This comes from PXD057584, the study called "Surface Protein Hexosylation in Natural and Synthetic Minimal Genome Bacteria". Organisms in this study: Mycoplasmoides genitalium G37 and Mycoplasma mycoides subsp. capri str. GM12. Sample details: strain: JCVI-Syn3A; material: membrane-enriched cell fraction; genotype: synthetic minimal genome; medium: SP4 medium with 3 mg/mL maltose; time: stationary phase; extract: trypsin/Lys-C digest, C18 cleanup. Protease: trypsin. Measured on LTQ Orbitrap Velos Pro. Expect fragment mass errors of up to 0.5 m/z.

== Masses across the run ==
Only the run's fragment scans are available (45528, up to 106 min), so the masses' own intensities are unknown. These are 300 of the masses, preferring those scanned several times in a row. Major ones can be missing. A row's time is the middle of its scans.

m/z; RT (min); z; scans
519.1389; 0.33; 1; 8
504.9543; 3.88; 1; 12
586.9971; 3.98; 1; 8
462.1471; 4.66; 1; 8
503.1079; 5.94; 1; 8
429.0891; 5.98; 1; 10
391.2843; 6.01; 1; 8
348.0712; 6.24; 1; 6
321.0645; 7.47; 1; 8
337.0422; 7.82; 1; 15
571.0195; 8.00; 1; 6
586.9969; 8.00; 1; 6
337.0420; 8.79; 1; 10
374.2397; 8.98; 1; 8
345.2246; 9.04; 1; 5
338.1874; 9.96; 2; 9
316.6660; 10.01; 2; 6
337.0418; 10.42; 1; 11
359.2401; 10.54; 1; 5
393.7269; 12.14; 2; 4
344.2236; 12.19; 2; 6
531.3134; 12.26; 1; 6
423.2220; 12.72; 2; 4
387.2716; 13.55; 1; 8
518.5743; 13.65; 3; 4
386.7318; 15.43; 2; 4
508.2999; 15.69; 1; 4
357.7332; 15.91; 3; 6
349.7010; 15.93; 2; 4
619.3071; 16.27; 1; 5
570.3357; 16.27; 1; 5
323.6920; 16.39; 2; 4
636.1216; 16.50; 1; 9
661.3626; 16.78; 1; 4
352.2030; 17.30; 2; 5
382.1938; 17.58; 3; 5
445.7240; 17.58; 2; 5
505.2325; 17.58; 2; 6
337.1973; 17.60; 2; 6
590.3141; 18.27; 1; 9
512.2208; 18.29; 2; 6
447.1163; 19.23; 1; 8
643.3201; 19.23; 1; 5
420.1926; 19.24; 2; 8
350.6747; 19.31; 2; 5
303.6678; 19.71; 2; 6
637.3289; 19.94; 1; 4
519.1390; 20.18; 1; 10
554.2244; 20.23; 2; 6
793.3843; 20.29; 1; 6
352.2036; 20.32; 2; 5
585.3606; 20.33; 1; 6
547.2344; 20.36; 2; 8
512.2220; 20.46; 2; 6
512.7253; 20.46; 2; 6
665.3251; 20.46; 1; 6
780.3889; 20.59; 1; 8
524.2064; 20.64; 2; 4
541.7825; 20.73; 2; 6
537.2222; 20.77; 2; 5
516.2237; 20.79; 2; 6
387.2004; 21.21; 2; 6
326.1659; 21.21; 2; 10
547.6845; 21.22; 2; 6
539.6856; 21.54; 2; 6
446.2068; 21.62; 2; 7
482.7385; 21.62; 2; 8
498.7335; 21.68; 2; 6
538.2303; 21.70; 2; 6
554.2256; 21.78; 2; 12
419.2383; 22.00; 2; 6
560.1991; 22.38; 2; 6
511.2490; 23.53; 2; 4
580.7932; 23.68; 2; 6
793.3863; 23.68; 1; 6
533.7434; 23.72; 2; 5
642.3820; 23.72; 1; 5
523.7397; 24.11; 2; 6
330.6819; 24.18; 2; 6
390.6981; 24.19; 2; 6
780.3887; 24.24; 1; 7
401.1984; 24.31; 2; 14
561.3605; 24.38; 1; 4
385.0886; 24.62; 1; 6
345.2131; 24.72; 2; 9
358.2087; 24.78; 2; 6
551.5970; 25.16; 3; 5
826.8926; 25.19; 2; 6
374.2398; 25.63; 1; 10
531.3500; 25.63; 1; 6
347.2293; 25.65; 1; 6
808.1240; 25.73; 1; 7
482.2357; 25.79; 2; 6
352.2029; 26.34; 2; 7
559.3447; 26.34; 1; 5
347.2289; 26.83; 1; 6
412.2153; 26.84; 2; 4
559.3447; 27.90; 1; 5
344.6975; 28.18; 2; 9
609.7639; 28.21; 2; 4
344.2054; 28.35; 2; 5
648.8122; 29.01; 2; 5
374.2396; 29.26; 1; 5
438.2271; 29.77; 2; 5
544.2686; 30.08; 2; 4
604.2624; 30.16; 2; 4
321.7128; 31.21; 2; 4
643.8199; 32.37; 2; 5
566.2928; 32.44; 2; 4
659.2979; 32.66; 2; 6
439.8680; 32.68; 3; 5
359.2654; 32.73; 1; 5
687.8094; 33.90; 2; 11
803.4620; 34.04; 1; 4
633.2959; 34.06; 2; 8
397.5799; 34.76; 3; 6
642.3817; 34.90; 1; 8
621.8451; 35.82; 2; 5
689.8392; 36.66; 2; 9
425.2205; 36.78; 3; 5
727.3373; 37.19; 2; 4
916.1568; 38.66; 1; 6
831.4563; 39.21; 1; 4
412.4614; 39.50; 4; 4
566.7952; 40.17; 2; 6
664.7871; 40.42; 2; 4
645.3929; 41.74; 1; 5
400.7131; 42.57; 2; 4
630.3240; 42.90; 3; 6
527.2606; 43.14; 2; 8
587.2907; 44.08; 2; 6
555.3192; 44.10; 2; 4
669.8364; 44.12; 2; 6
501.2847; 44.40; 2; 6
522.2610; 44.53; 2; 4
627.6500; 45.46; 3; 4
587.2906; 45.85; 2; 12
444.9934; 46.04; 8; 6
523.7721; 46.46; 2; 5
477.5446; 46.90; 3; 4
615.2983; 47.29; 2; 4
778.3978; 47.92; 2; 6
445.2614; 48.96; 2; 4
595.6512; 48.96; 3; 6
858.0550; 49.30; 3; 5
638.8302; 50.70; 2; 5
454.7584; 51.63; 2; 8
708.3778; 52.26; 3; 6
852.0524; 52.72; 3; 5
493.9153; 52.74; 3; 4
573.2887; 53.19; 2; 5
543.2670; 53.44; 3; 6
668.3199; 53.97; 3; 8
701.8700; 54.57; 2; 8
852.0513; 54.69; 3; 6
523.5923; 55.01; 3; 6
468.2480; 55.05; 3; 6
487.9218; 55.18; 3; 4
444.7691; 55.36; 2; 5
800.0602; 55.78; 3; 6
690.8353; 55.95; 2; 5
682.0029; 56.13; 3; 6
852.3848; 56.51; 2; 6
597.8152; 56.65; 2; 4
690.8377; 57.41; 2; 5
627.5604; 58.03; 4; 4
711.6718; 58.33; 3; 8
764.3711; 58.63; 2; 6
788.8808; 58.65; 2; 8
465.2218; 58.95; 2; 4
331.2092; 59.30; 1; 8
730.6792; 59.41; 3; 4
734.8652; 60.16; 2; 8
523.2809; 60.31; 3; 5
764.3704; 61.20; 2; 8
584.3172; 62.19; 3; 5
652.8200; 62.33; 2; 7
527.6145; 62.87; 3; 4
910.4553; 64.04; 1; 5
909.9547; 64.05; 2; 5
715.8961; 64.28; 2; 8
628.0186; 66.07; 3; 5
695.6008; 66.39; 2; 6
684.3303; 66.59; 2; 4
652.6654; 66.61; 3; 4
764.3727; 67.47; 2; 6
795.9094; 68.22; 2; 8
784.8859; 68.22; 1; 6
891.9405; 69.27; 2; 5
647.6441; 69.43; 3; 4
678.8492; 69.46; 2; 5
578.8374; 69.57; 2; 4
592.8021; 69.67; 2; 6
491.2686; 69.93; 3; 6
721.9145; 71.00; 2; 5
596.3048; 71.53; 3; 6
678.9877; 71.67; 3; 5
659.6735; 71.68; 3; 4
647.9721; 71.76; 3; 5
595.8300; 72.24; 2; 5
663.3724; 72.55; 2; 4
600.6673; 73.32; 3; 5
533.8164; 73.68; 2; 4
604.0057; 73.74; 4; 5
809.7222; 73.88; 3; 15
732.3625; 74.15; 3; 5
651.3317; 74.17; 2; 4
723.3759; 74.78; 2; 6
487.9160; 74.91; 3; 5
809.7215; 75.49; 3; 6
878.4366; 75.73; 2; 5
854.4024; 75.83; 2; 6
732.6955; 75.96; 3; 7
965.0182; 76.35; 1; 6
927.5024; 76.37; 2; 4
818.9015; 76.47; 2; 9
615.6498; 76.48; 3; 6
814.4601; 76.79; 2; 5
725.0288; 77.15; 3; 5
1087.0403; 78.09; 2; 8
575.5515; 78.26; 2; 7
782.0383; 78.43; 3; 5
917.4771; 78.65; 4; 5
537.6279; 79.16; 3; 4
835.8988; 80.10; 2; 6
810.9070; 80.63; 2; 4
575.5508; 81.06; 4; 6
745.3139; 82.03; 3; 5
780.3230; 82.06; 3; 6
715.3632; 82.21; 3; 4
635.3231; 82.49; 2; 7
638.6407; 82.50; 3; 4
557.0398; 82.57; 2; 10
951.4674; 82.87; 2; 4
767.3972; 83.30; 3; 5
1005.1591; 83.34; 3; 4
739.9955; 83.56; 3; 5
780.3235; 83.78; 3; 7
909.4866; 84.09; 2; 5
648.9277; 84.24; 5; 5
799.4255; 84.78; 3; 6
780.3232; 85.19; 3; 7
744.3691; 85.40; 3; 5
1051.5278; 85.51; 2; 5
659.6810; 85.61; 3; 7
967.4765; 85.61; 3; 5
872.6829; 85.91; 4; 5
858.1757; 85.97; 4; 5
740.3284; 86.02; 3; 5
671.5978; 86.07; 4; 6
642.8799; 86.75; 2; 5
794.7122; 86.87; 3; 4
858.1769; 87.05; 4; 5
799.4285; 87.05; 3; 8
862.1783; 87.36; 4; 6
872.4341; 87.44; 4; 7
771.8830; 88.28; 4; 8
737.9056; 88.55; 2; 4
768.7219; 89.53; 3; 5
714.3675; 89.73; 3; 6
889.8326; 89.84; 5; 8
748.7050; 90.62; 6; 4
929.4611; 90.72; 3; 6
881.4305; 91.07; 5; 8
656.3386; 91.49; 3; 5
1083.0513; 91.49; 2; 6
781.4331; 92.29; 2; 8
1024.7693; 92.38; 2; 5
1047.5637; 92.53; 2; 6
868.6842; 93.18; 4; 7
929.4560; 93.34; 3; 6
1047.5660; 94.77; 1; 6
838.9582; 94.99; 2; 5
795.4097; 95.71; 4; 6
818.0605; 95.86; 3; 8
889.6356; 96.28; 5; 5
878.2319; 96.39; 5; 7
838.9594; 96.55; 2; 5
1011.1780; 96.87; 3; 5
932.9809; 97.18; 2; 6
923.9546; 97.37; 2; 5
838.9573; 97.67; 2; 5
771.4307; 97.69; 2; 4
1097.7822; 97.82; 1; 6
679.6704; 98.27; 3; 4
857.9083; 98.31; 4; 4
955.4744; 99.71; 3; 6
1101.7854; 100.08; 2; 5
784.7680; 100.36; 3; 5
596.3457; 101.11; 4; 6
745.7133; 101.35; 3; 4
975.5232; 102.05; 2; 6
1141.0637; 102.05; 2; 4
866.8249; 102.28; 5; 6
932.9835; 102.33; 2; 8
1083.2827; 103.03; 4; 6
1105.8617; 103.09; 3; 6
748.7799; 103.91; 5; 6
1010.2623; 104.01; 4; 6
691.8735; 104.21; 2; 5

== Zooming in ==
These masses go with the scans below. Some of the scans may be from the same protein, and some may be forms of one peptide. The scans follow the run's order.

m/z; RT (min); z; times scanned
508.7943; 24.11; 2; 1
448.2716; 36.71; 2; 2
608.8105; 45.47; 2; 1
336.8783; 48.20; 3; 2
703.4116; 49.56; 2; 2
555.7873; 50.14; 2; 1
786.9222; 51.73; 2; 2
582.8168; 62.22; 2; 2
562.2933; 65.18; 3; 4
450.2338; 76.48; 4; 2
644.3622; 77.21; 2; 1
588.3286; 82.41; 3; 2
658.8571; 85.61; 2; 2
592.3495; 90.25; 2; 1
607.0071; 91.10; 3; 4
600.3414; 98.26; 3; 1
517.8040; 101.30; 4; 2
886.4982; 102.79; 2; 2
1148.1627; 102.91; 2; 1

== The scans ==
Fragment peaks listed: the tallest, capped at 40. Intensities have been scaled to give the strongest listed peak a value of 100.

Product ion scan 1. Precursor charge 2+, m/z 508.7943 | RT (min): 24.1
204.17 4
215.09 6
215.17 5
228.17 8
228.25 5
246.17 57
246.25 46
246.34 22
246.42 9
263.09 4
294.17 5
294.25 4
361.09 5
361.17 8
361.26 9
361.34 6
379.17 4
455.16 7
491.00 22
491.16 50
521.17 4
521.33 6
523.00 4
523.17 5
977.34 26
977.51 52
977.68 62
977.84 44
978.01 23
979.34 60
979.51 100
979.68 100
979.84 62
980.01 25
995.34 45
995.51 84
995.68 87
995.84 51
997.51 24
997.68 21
Call: unidentified

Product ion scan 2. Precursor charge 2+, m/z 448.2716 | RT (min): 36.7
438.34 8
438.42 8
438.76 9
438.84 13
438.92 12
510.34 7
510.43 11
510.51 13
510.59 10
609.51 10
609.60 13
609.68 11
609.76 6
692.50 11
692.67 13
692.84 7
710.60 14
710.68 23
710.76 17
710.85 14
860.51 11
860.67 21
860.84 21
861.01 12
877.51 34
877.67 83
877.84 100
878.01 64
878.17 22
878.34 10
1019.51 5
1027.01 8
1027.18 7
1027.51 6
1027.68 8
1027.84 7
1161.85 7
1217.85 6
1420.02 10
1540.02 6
Call: ANTVIHIK - 75%
From: ABC transporter domain-containing protein (TS59_0030, A0AAE2EIN9, Mycoplasma mycoides), if the peptide is right
Interpreted peaks: 710.68 y6+ | 510.51 y4+ | 609.60 y5+ | 692.67 y6-H2O+

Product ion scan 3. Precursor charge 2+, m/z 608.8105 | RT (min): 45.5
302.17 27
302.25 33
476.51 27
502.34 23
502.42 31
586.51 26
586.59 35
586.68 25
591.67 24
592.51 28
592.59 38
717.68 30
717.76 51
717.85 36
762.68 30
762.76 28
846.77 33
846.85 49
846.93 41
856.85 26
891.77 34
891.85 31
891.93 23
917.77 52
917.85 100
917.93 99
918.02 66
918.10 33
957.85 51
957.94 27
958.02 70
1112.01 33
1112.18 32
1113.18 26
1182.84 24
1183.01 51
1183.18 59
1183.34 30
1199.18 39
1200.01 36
Call: not identified

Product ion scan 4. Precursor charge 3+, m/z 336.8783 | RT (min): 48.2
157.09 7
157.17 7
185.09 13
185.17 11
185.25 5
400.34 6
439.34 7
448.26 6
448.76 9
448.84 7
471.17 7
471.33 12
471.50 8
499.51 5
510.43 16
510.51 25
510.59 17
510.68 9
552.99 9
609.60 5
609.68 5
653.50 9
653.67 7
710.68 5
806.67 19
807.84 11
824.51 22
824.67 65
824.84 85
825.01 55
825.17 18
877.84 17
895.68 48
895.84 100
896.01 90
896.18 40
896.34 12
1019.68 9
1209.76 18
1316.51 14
Call: IANTVIHIK - 98%
From: ABC transporter domain-containing protein (TS59_0030, A0AAE2EIN9, Mycoplasma mycoides)
Interpreted peaks: 895.84 y8+ | 824.84 y7+ | 510.51 y4+ | 806.67 y7-H2O+ | 185.09 b2+ | 807.84 y7-H2O+ isotope | 448.76 y8++ | 157.17 a2+ | 439.34 y8-H2O++ | 400.34 b4+ | 499.51 b5+ | 609.68 y5+ | 710.68 y6+

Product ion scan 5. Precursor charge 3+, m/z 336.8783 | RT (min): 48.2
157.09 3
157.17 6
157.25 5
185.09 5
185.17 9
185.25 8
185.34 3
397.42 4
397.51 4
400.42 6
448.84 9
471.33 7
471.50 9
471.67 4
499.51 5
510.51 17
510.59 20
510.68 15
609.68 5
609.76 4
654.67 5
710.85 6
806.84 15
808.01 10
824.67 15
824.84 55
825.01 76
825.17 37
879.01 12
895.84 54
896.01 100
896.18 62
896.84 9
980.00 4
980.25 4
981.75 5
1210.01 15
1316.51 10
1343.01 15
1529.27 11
Same precursor as scan 4 and at about the same time. The peaks in common include that scan's b2+, b4+, b5+, y4+, y5+, y6+, y7+ and y8+.
Call: IANTVIHIK - 99%
From: ABC transporter domain-containing protein (TS59_0030, A0AAE2EIN9, Mycoplasma mycoides)
Interpreted peaks: 896.01 y8+ | 824.84 y7+ | 510.59 y4+ | 806.84 y7-H2O+ | 185.17 b2+ | 471.50 a5+ | 400.42 b4+ | 157.17 a2+ | 710.85 y6+ | 499.51 b5+ | 609.68 y5+ | 397.42 y3+

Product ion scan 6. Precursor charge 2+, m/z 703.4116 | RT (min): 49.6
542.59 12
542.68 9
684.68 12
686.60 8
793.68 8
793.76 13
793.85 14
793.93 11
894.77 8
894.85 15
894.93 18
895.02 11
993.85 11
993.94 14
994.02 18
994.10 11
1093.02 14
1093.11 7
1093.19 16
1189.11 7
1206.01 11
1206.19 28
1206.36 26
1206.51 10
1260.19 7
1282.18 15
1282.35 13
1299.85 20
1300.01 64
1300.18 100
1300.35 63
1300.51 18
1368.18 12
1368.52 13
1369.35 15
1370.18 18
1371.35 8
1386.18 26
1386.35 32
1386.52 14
Call: TVIVVTHNPNIAK - 85%
From: ABC transporter domain-containing protein (TS59_0030, A0AAE2EIN9, Mycoplasma mycoides)
Interpreted peaks: 1206.19 y11+ | 894.93 y8+ | 994.02 y9+ | 1093.02 y10+ | 793.85 y7+ | 542.59 y5+ | 1260.19 b12+

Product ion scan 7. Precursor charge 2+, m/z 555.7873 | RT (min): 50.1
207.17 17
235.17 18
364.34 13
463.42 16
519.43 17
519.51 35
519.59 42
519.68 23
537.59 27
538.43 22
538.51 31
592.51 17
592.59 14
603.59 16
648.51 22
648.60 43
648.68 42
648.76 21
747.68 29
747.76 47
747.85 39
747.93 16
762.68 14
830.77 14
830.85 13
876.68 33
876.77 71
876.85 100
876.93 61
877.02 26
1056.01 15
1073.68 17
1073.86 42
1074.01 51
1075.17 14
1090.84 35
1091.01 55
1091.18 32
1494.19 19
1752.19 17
Call: AYEVEGLTTK - 90%
From: Uncharacterized protein (TS59_0496, A0AAE2JTE5, Mycoplasma mycoides)
Interpreted peaks: 876.85 y8+ | 747.76 y7+ | 648.60 y6+ | 519.59 y5+ | 235.17 b2+ | 592.51 b5+ | 207.17 a2+ | 463.42 b4+ | 762.68 b7+ | 364.34 b3+

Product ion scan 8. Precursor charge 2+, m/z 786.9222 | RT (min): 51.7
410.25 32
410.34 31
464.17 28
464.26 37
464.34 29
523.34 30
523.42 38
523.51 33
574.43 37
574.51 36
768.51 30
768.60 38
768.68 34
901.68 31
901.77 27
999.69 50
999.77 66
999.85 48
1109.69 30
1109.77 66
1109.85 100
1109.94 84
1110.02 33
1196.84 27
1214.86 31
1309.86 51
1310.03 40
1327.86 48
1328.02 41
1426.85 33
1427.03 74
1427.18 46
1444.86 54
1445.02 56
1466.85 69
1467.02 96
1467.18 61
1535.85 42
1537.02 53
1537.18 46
Call: KGYDHAIVDQSIVK - 99%
From: Small ribosomal subunit protein uS10 (rpsJ, Q6MSM5, Mycoplasma mycoides)
Interpreted peaks: 1109.85 y10+ | 1427.03 b13+ | 999.77 b9+ | 1445.02 y13+ | 1309.86 b12-H2O+ | 1327.86 b12+ | 464.26 b4+ | 574.43 y5+ | 1214.86 b11+ | 901.68 y8+ | 1196.84 b11-H2O+

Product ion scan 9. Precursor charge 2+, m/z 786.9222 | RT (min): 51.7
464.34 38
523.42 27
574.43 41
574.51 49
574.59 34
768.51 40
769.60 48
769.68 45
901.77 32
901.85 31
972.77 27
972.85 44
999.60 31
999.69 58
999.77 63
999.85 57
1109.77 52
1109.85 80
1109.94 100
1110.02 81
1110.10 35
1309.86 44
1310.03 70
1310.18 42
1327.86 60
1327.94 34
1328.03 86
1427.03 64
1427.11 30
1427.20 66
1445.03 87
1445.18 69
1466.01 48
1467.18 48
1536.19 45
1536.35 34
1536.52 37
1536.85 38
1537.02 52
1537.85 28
The same precursor as scan 8 and at about the same time. Shared peaks include that scan's b4+, b9+, b12+, b13+, y5+, y8+, y10+ and y13+.
Call: KGYDHAIVDQSIVK - 99%
From: Small ribosomal subunit protein uS10 (rpsJ, Q6MSM5, Mycoplasma mycoides)
Interpreted peaks: 1109.94 y10+ | 1445.03 y13+ | 1328.03 b12+ | 1427.20 b13+ | 999.77 b9+ | 574.51 y5+ | 972.85 y9+ | 464.34 b4+ | 901.77 y8+

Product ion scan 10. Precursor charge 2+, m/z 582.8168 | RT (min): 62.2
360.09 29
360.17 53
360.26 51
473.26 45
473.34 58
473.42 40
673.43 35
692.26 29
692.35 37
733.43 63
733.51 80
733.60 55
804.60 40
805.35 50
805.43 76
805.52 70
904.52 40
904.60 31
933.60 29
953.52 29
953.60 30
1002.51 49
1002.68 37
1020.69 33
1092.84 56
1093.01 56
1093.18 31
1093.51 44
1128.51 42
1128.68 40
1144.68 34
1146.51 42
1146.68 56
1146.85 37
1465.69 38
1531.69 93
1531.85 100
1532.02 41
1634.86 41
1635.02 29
Call: SGSEAFLIVNK - 99%
From: tRNA modification GTPase MnmE (mnmE, Q6MUE7, Mycoplasma mycoides)
Interpreted peaks: 733.51 y6+ | 805.43 b8+ | 473.34 y4+ | 360.17 y3+ | 804.60 y7+ | 904.52 b9+ | 692.35 b7+ | 1020.69 y9+ | 933.60 y8+

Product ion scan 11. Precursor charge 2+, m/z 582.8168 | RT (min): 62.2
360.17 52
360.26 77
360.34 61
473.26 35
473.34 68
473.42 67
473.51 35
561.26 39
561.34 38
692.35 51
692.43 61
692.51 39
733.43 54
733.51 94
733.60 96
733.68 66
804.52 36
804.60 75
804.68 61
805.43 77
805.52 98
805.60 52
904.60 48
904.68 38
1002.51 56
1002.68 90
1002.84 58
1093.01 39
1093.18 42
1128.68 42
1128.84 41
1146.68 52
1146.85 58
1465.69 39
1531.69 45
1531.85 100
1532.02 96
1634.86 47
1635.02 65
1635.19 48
Same precursor as scan 10 and at about the same time. Shared peaks include that scan's b7+, b8+, b9+, y3+, y4+, y6+ and y7+.
Call: SGSEAFLIVNK - 99%
From: tRNA modification GTPase MnmE (mnmE, Q6MUE7, Mycoplasma mycoides)
Interpreted peaks: 805.52 b8+ | 733.60 y6+ | 360.26 y3+ | 804.60 y7+ | 473.34 y4+ | 692.43 b7+ | 904.60 b9+ | 561.34 b6-H2O+

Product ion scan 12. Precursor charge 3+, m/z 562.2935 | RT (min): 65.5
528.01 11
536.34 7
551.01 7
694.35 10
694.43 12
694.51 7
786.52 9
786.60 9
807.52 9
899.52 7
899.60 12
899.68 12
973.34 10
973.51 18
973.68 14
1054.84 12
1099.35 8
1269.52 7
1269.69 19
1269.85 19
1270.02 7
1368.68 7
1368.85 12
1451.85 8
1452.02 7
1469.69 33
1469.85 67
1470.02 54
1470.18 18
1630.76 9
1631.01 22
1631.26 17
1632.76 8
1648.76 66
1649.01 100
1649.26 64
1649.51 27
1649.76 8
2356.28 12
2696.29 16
Call: unassigned

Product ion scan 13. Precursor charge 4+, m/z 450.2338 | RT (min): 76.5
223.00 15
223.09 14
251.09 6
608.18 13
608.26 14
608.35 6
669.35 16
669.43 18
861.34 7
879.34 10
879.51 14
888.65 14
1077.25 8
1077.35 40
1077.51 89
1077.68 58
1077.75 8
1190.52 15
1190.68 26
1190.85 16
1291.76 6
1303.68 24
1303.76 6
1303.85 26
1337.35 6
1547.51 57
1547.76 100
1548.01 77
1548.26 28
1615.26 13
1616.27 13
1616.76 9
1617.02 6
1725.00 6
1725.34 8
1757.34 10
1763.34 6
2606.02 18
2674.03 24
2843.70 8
Call: SYDELISEIKEDTKK - 90%
From: Exodeoxyribonuclease VII small subunit (TS59_0106, A0AAE2JTT8, Mycoplasma mycoides)
Interpreted peaks: 1547.76 y13+ | 1077.51 y9+ | 1190.68 y10+ | 1303.85 y11+ | 223.00 a2+ | 608.26 b5+ | 861.34 y7+ | 251.09 b2+

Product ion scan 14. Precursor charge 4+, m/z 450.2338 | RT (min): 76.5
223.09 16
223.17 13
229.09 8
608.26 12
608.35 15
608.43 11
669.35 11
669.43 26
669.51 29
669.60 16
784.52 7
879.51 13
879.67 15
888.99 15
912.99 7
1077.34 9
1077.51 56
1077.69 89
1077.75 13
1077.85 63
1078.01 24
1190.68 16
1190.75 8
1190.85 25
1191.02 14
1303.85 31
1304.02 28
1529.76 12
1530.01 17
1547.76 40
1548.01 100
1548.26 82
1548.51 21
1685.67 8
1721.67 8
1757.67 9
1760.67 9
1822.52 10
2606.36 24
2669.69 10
Same precursor as scan 13 and at about the same time. Recurring here: that scan's b5+, y9+, y10+, y11+ and y13+.
Call: SYDELISEIKEDTKK - 90%
From: Exodeoxyribonuclease VII small subunit (TS59_0106, A0AAE2JTT8, Mycoplasma mycoides)
Interpreted peaks: 1548.01 y13+ | 1077.69 y9+ | 1303.85 y11+ | 1190.85 y10+ | 1530.01 y13-H2O+ | 223.09 a2+ | 608.35 b5+

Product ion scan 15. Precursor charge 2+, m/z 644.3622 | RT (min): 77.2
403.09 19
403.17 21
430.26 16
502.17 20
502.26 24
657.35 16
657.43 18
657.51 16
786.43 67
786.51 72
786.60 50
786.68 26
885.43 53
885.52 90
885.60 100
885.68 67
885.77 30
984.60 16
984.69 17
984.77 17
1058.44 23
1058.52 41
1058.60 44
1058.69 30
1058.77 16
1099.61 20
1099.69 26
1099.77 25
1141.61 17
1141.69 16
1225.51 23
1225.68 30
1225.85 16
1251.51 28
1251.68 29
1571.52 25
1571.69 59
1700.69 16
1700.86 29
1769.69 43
Call: TSDVVENLGILK - 99%
From: tRNA modification GTPase MnmE (mnmE, Q6MUE7, Mycoplasma mycoides)
Interpreted peaks: 885.60 y8+ | 786.51 y7+ | 1099.69 y10+ | 502.26 b5+ | 403.17 b4+ | 657.43 y6+ | 984.77 y9+ | 1141.61 b11+ | 430.26 y4+

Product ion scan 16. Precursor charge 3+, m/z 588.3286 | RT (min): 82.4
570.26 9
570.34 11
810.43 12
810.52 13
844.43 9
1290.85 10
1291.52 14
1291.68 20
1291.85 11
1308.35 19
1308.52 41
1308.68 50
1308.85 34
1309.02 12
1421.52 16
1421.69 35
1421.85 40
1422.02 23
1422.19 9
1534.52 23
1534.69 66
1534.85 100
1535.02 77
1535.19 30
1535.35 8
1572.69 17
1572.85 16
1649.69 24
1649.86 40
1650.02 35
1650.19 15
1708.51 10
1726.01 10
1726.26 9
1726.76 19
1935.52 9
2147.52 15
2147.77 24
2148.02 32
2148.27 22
Call: IDLIQAEGINN[Deamidated]LIHAK - 15% / IDLIQAEGIN[Deamidated]NLIHAK - 15%
From: tRNA modification GTPase MnmE (mnmE, Q6MUE7, Mycoplasma mycoides), if the peptide is right
Interpreted peaks (top candidate): 1534.85 y14+ | 1308.68 y12+ | 1649.86 y15+ | 1421.85 y13+ | 1291.68 y12-NH3+ | 810.52 y7+

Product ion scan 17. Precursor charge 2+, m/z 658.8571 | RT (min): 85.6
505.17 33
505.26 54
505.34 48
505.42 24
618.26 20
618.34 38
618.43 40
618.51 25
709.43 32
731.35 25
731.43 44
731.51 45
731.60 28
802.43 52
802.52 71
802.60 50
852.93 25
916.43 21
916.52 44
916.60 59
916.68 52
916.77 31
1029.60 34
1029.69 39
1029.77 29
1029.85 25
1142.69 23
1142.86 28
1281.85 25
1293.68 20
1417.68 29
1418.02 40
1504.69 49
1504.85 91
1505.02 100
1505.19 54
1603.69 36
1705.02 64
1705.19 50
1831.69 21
Call: SSILNALINEDK - 90%
From: tRNA modification GTPase MnmE (mnmE, Q6MUE7, Mycoplasma mycoides)
Interpreted peaks: 802.52 y7+ | 916.60 y8+ | 505.26 y4+ | 731.51 y6+ | 618.43 y5+ | 1029.69 y9+ | 1142.86 y10+

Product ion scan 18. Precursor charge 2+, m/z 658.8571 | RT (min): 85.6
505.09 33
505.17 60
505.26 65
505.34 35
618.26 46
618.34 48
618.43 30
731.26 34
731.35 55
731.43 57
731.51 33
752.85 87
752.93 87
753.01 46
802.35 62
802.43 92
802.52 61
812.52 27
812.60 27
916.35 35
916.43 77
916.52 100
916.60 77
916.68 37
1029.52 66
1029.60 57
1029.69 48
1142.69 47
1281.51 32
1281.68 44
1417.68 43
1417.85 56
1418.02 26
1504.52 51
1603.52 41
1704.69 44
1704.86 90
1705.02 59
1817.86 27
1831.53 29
Same precursor as scan 17 and at about the same time. Shared peaks include scan 17's y4+, y5+, y6+, y7+, y8+, y9+ and y10+.
Call: SSILNALINEDK - 99%
From: tRNA modification GTPase MnmE (mnmE, Q6MUE7, Mycoplasma mycoides)
Interpreted peaks: 916.52 y8+ | 802.43 y7+ | 1029.52 y9+ | 505.26 y4+ | 731.43 y6+ | 618.34 y5+ | 1142.69 y10+ | 812.60 b8+

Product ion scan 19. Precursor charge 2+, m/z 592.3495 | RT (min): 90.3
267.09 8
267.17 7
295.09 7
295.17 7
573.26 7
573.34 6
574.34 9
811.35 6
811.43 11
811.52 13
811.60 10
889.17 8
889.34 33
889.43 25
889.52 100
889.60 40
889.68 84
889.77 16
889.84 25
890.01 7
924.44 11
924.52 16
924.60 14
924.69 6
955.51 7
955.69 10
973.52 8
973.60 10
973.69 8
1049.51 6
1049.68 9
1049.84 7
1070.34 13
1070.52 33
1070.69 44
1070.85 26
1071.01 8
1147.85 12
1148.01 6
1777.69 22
Call: LPSGVDIEIKL - 60%
From: Small ribosomal subunit protein uS10 (rpsJ, Q6MSM5, Mycoplasma mycoides), if the peptide is right
Interpreted peaks: 1070.69 y10+ | 924.52 b9+ | 811.52 b8+ | 973.60 y9+ | 955.69 y9-H2O+

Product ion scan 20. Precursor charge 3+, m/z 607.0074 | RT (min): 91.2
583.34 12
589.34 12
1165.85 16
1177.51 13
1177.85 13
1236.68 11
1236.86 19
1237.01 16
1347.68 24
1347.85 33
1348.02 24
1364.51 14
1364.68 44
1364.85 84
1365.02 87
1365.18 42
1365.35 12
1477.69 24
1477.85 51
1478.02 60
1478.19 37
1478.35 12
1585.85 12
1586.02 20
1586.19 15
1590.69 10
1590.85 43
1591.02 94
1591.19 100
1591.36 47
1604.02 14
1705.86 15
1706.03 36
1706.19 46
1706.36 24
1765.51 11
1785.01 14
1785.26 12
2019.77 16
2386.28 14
Call: IDLIQAEGINNLIH[Carbamidomethyl]AK - 25% / IDLIQAE[Carbamidomethyl]GINNLIHAK - 10%
From: tRNA modification GTPase MnmE (mnmE, Q6MUE7, Mycoplasma mycoides), if the peptide is right
Interpreted peaks (top candidate): 1591.19 y14+ | 1365.02 y12+ | 1478.02 y13+ | 1706.19 y15+ | 1236.86 y11+ | 1165.85 y10+ | 583.34 b5+ or y10++

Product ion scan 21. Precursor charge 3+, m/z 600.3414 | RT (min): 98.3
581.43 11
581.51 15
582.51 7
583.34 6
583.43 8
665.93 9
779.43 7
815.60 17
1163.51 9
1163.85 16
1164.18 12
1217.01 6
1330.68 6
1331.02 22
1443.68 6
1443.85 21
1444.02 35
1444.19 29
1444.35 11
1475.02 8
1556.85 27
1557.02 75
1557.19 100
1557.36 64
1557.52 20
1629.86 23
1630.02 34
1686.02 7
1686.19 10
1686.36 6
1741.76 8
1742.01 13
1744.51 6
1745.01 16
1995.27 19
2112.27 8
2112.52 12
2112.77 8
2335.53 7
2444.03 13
Call: LEILNPTAATMDILKR - 45%
From: Small ribosomal subunit protein uS10 (rpsJ, Q6MSM5, Mycoplasma mycoides), if the peptide is right
Interpreted peaks: 1557.19 y14+ | 1444.02 y13+ | 1331.02 y12+ | 1686.19 y15+ | 665.93 y12++ | 583.43 b5+ | 779.43 y14++ | 1217.01 y11+

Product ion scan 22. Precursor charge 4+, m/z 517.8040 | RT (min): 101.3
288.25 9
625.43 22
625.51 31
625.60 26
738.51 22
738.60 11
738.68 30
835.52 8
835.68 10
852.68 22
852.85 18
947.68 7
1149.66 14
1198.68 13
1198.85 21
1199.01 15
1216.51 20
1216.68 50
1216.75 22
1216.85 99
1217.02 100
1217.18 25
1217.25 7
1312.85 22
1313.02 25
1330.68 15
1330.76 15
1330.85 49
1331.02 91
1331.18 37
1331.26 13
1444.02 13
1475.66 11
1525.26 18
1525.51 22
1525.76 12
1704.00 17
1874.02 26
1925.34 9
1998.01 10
Call: RLLEILNPTAATMDILKR - 60%
From: Small ribosomal subunit protein uS10 (rpsJ, Q6MSM5, Mycoplasma mycoides), if the peptide is right
Interpreted peaks: 1217.02 y11+ | 1331.02 y12+ | 625.51 b5+ | 738.68 b6+ | 852.68 b7+ | 1312.85 y12-H2O+ | 1198.85 y11-H2O+ | 1444.02 y13+ | 835.68 b7-NH3+

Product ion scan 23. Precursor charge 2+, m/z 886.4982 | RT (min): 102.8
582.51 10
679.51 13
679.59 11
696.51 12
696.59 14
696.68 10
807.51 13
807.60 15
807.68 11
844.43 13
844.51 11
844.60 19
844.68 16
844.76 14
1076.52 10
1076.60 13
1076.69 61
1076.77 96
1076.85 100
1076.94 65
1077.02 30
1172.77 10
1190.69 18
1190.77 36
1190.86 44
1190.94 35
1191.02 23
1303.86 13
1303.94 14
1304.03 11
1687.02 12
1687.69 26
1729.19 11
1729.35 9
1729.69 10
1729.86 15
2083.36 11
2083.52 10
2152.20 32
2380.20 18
Call: LLEILNPTAATM[Oxidation]DILK - 90%
From: Small ribosomal subunit protein uS10 (rpsJ, Q6MSM5, Mycoplasma mycoides)
Interpreted peaks: 1076.85 y10+ | 1190.86 y11+ | 807.60 y7+ | 696.59 b6+ | 1303.94 y12+ | 679.51 b6-NH3+ | 1172.77 y11-H2O+ | 582.51 b5+

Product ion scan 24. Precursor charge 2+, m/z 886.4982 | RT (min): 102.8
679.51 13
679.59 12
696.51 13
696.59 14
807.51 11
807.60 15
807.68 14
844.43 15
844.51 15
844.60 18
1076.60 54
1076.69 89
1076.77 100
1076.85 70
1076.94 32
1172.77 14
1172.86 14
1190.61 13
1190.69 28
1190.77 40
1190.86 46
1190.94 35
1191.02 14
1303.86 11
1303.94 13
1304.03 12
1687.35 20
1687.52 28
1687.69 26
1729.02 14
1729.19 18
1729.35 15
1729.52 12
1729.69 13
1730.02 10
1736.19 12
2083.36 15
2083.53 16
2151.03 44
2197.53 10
Same precursor as scan 23 and at about the same time. Recurring here: scan 23's b6+, y7+, y10+, y11+ and y12+.
Call: LLEILNPTAATM[Oxidation]DILK - 90%
From: Small ribosomal subunit protein uS10 (rpsJ, Q6MSM5, Mycoplasma mycoides)
Interpreted peaks: 1076.77 y10+ | 1190.86 y11+ | 807.60 y7+ | 1172.77 y11-H2O+ | 696.59 b6+ | 679.51 b6-NH3+ | 1303.94 y12+

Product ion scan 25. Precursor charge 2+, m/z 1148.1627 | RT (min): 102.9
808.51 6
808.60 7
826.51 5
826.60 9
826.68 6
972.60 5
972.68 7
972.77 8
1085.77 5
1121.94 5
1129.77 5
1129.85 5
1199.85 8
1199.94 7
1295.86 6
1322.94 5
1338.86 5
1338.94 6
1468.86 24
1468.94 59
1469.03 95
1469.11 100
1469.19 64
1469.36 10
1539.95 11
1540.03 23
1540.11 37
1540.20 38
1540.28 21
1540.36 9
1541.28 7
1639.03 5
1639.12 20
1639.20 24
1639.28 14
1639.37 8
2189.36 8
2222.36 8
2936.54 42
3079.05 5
Call: LINDTVVAPATNISTQAIALIR picked at isotope +1 - 85%
From: tRNA modification GTPase MnmE (mnmE, Q6MUE7, Mycoplasma mycoides)
Interpreted peaks: 1469.11 y14+ | 1540.20 y15+ | 1639.28 y16+ | 826.60 b8+ | 1199.85 y11+ | 972.77 y9+ | 808.60 b8-H2O+ | 1639.03 b16+ | 1085.77 y10+ | 1322.94 b13+

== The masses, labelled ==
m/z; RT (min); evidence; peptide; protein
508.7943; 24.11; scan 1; unknown; -
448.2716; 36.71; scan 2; ANTVIHIK (uncertain); ABC transporter domain-containing protein (A0AAE2EIN9), if the peptide is right
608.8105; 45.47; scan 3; unknown; -
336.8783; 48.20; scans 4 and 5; IANTVIHIK; ABC transporter domain-containing protein (A0AAE2EIN9)
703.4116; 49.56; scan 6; TVIVVTHNPNIAK; ABC transporter domain-containing protein (A0AAE2EIN9)
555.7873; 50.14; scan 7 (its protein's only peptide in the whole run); AYEVEGLTTK; Uncharacterized protein (A0AAE2JTE5) (rests on one peptide)
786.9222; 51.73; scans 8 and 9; KGYDHAIVDQSIVK; rpsJ
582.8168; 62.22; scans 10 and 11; SGSEAFLIVNK; mnmE
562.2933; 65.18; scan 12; unknown; -
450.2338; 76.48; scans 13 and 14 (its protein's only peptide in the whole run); SYDELISEIKEDTKK; Exodeoxyribonuclease VII small subunit (A0AAE2JTT8) (rests on one peptide)
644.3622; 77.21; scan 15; TSDVVENLGILK; mnmE
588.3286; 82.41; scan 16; IDLIQAEGINN[Deamidated]LIHAK (only a guess); mnmE, if the peptide is right
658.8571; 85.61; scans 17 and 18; SSILNALINEDK; mnmE
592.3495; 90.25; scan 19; LPSGVDIEIKL (uncertain); rpsJ, if the peptide is right
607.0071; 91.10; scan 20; IDLIQAEGINNLIH[Carbamidomethyl]AK (only a guess); mnmE, if the peptide is right
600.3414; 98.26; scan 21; LEILNPTAATMDILKR (only a guess); rpsJ, if the peptide is right
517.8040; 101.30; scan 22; RLLEILNPTAATMDILKR (uncertain); rpsJ, if the peptide is right
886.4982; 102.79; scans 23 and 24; LLEILNPTAATM[Oxidation]DILK; rpsJ
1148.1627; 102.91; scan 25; LINDTVVAPATNISTQAIALIR picked at isotope +1; mnmE

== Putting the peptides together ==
- Scans 4, 5 and 6: 2 peptides of ABC transporter domain-containing protein (TS59_0030, A0AAE2EIN9, Mycoplasma mycoides). These scans cover residues 301-322 of its 344 residues. Scan 2 may belong here too.
- Scans 8, 9, 23 and 24: 2 peptides of Small ribosomal subunit protein uS10 (rpsJ, Q6MSM5, Mycoplasma mycoides). These scans cover residues 11-24 and 73-88 of its 102 residues. Scans 19, 21 and 22 may belong here too.
- Scans 10, 11, 15, 17, 18 and 25: 4 peptides of tRNA modification GTPase MnmE (mnmE, Q6MUE7, Mycoplasma mycoides). These scans cover residues 2-23, 25-35, 231-242 and 278-289 of its 452 residues. Scans 16 and 20 may belong here too.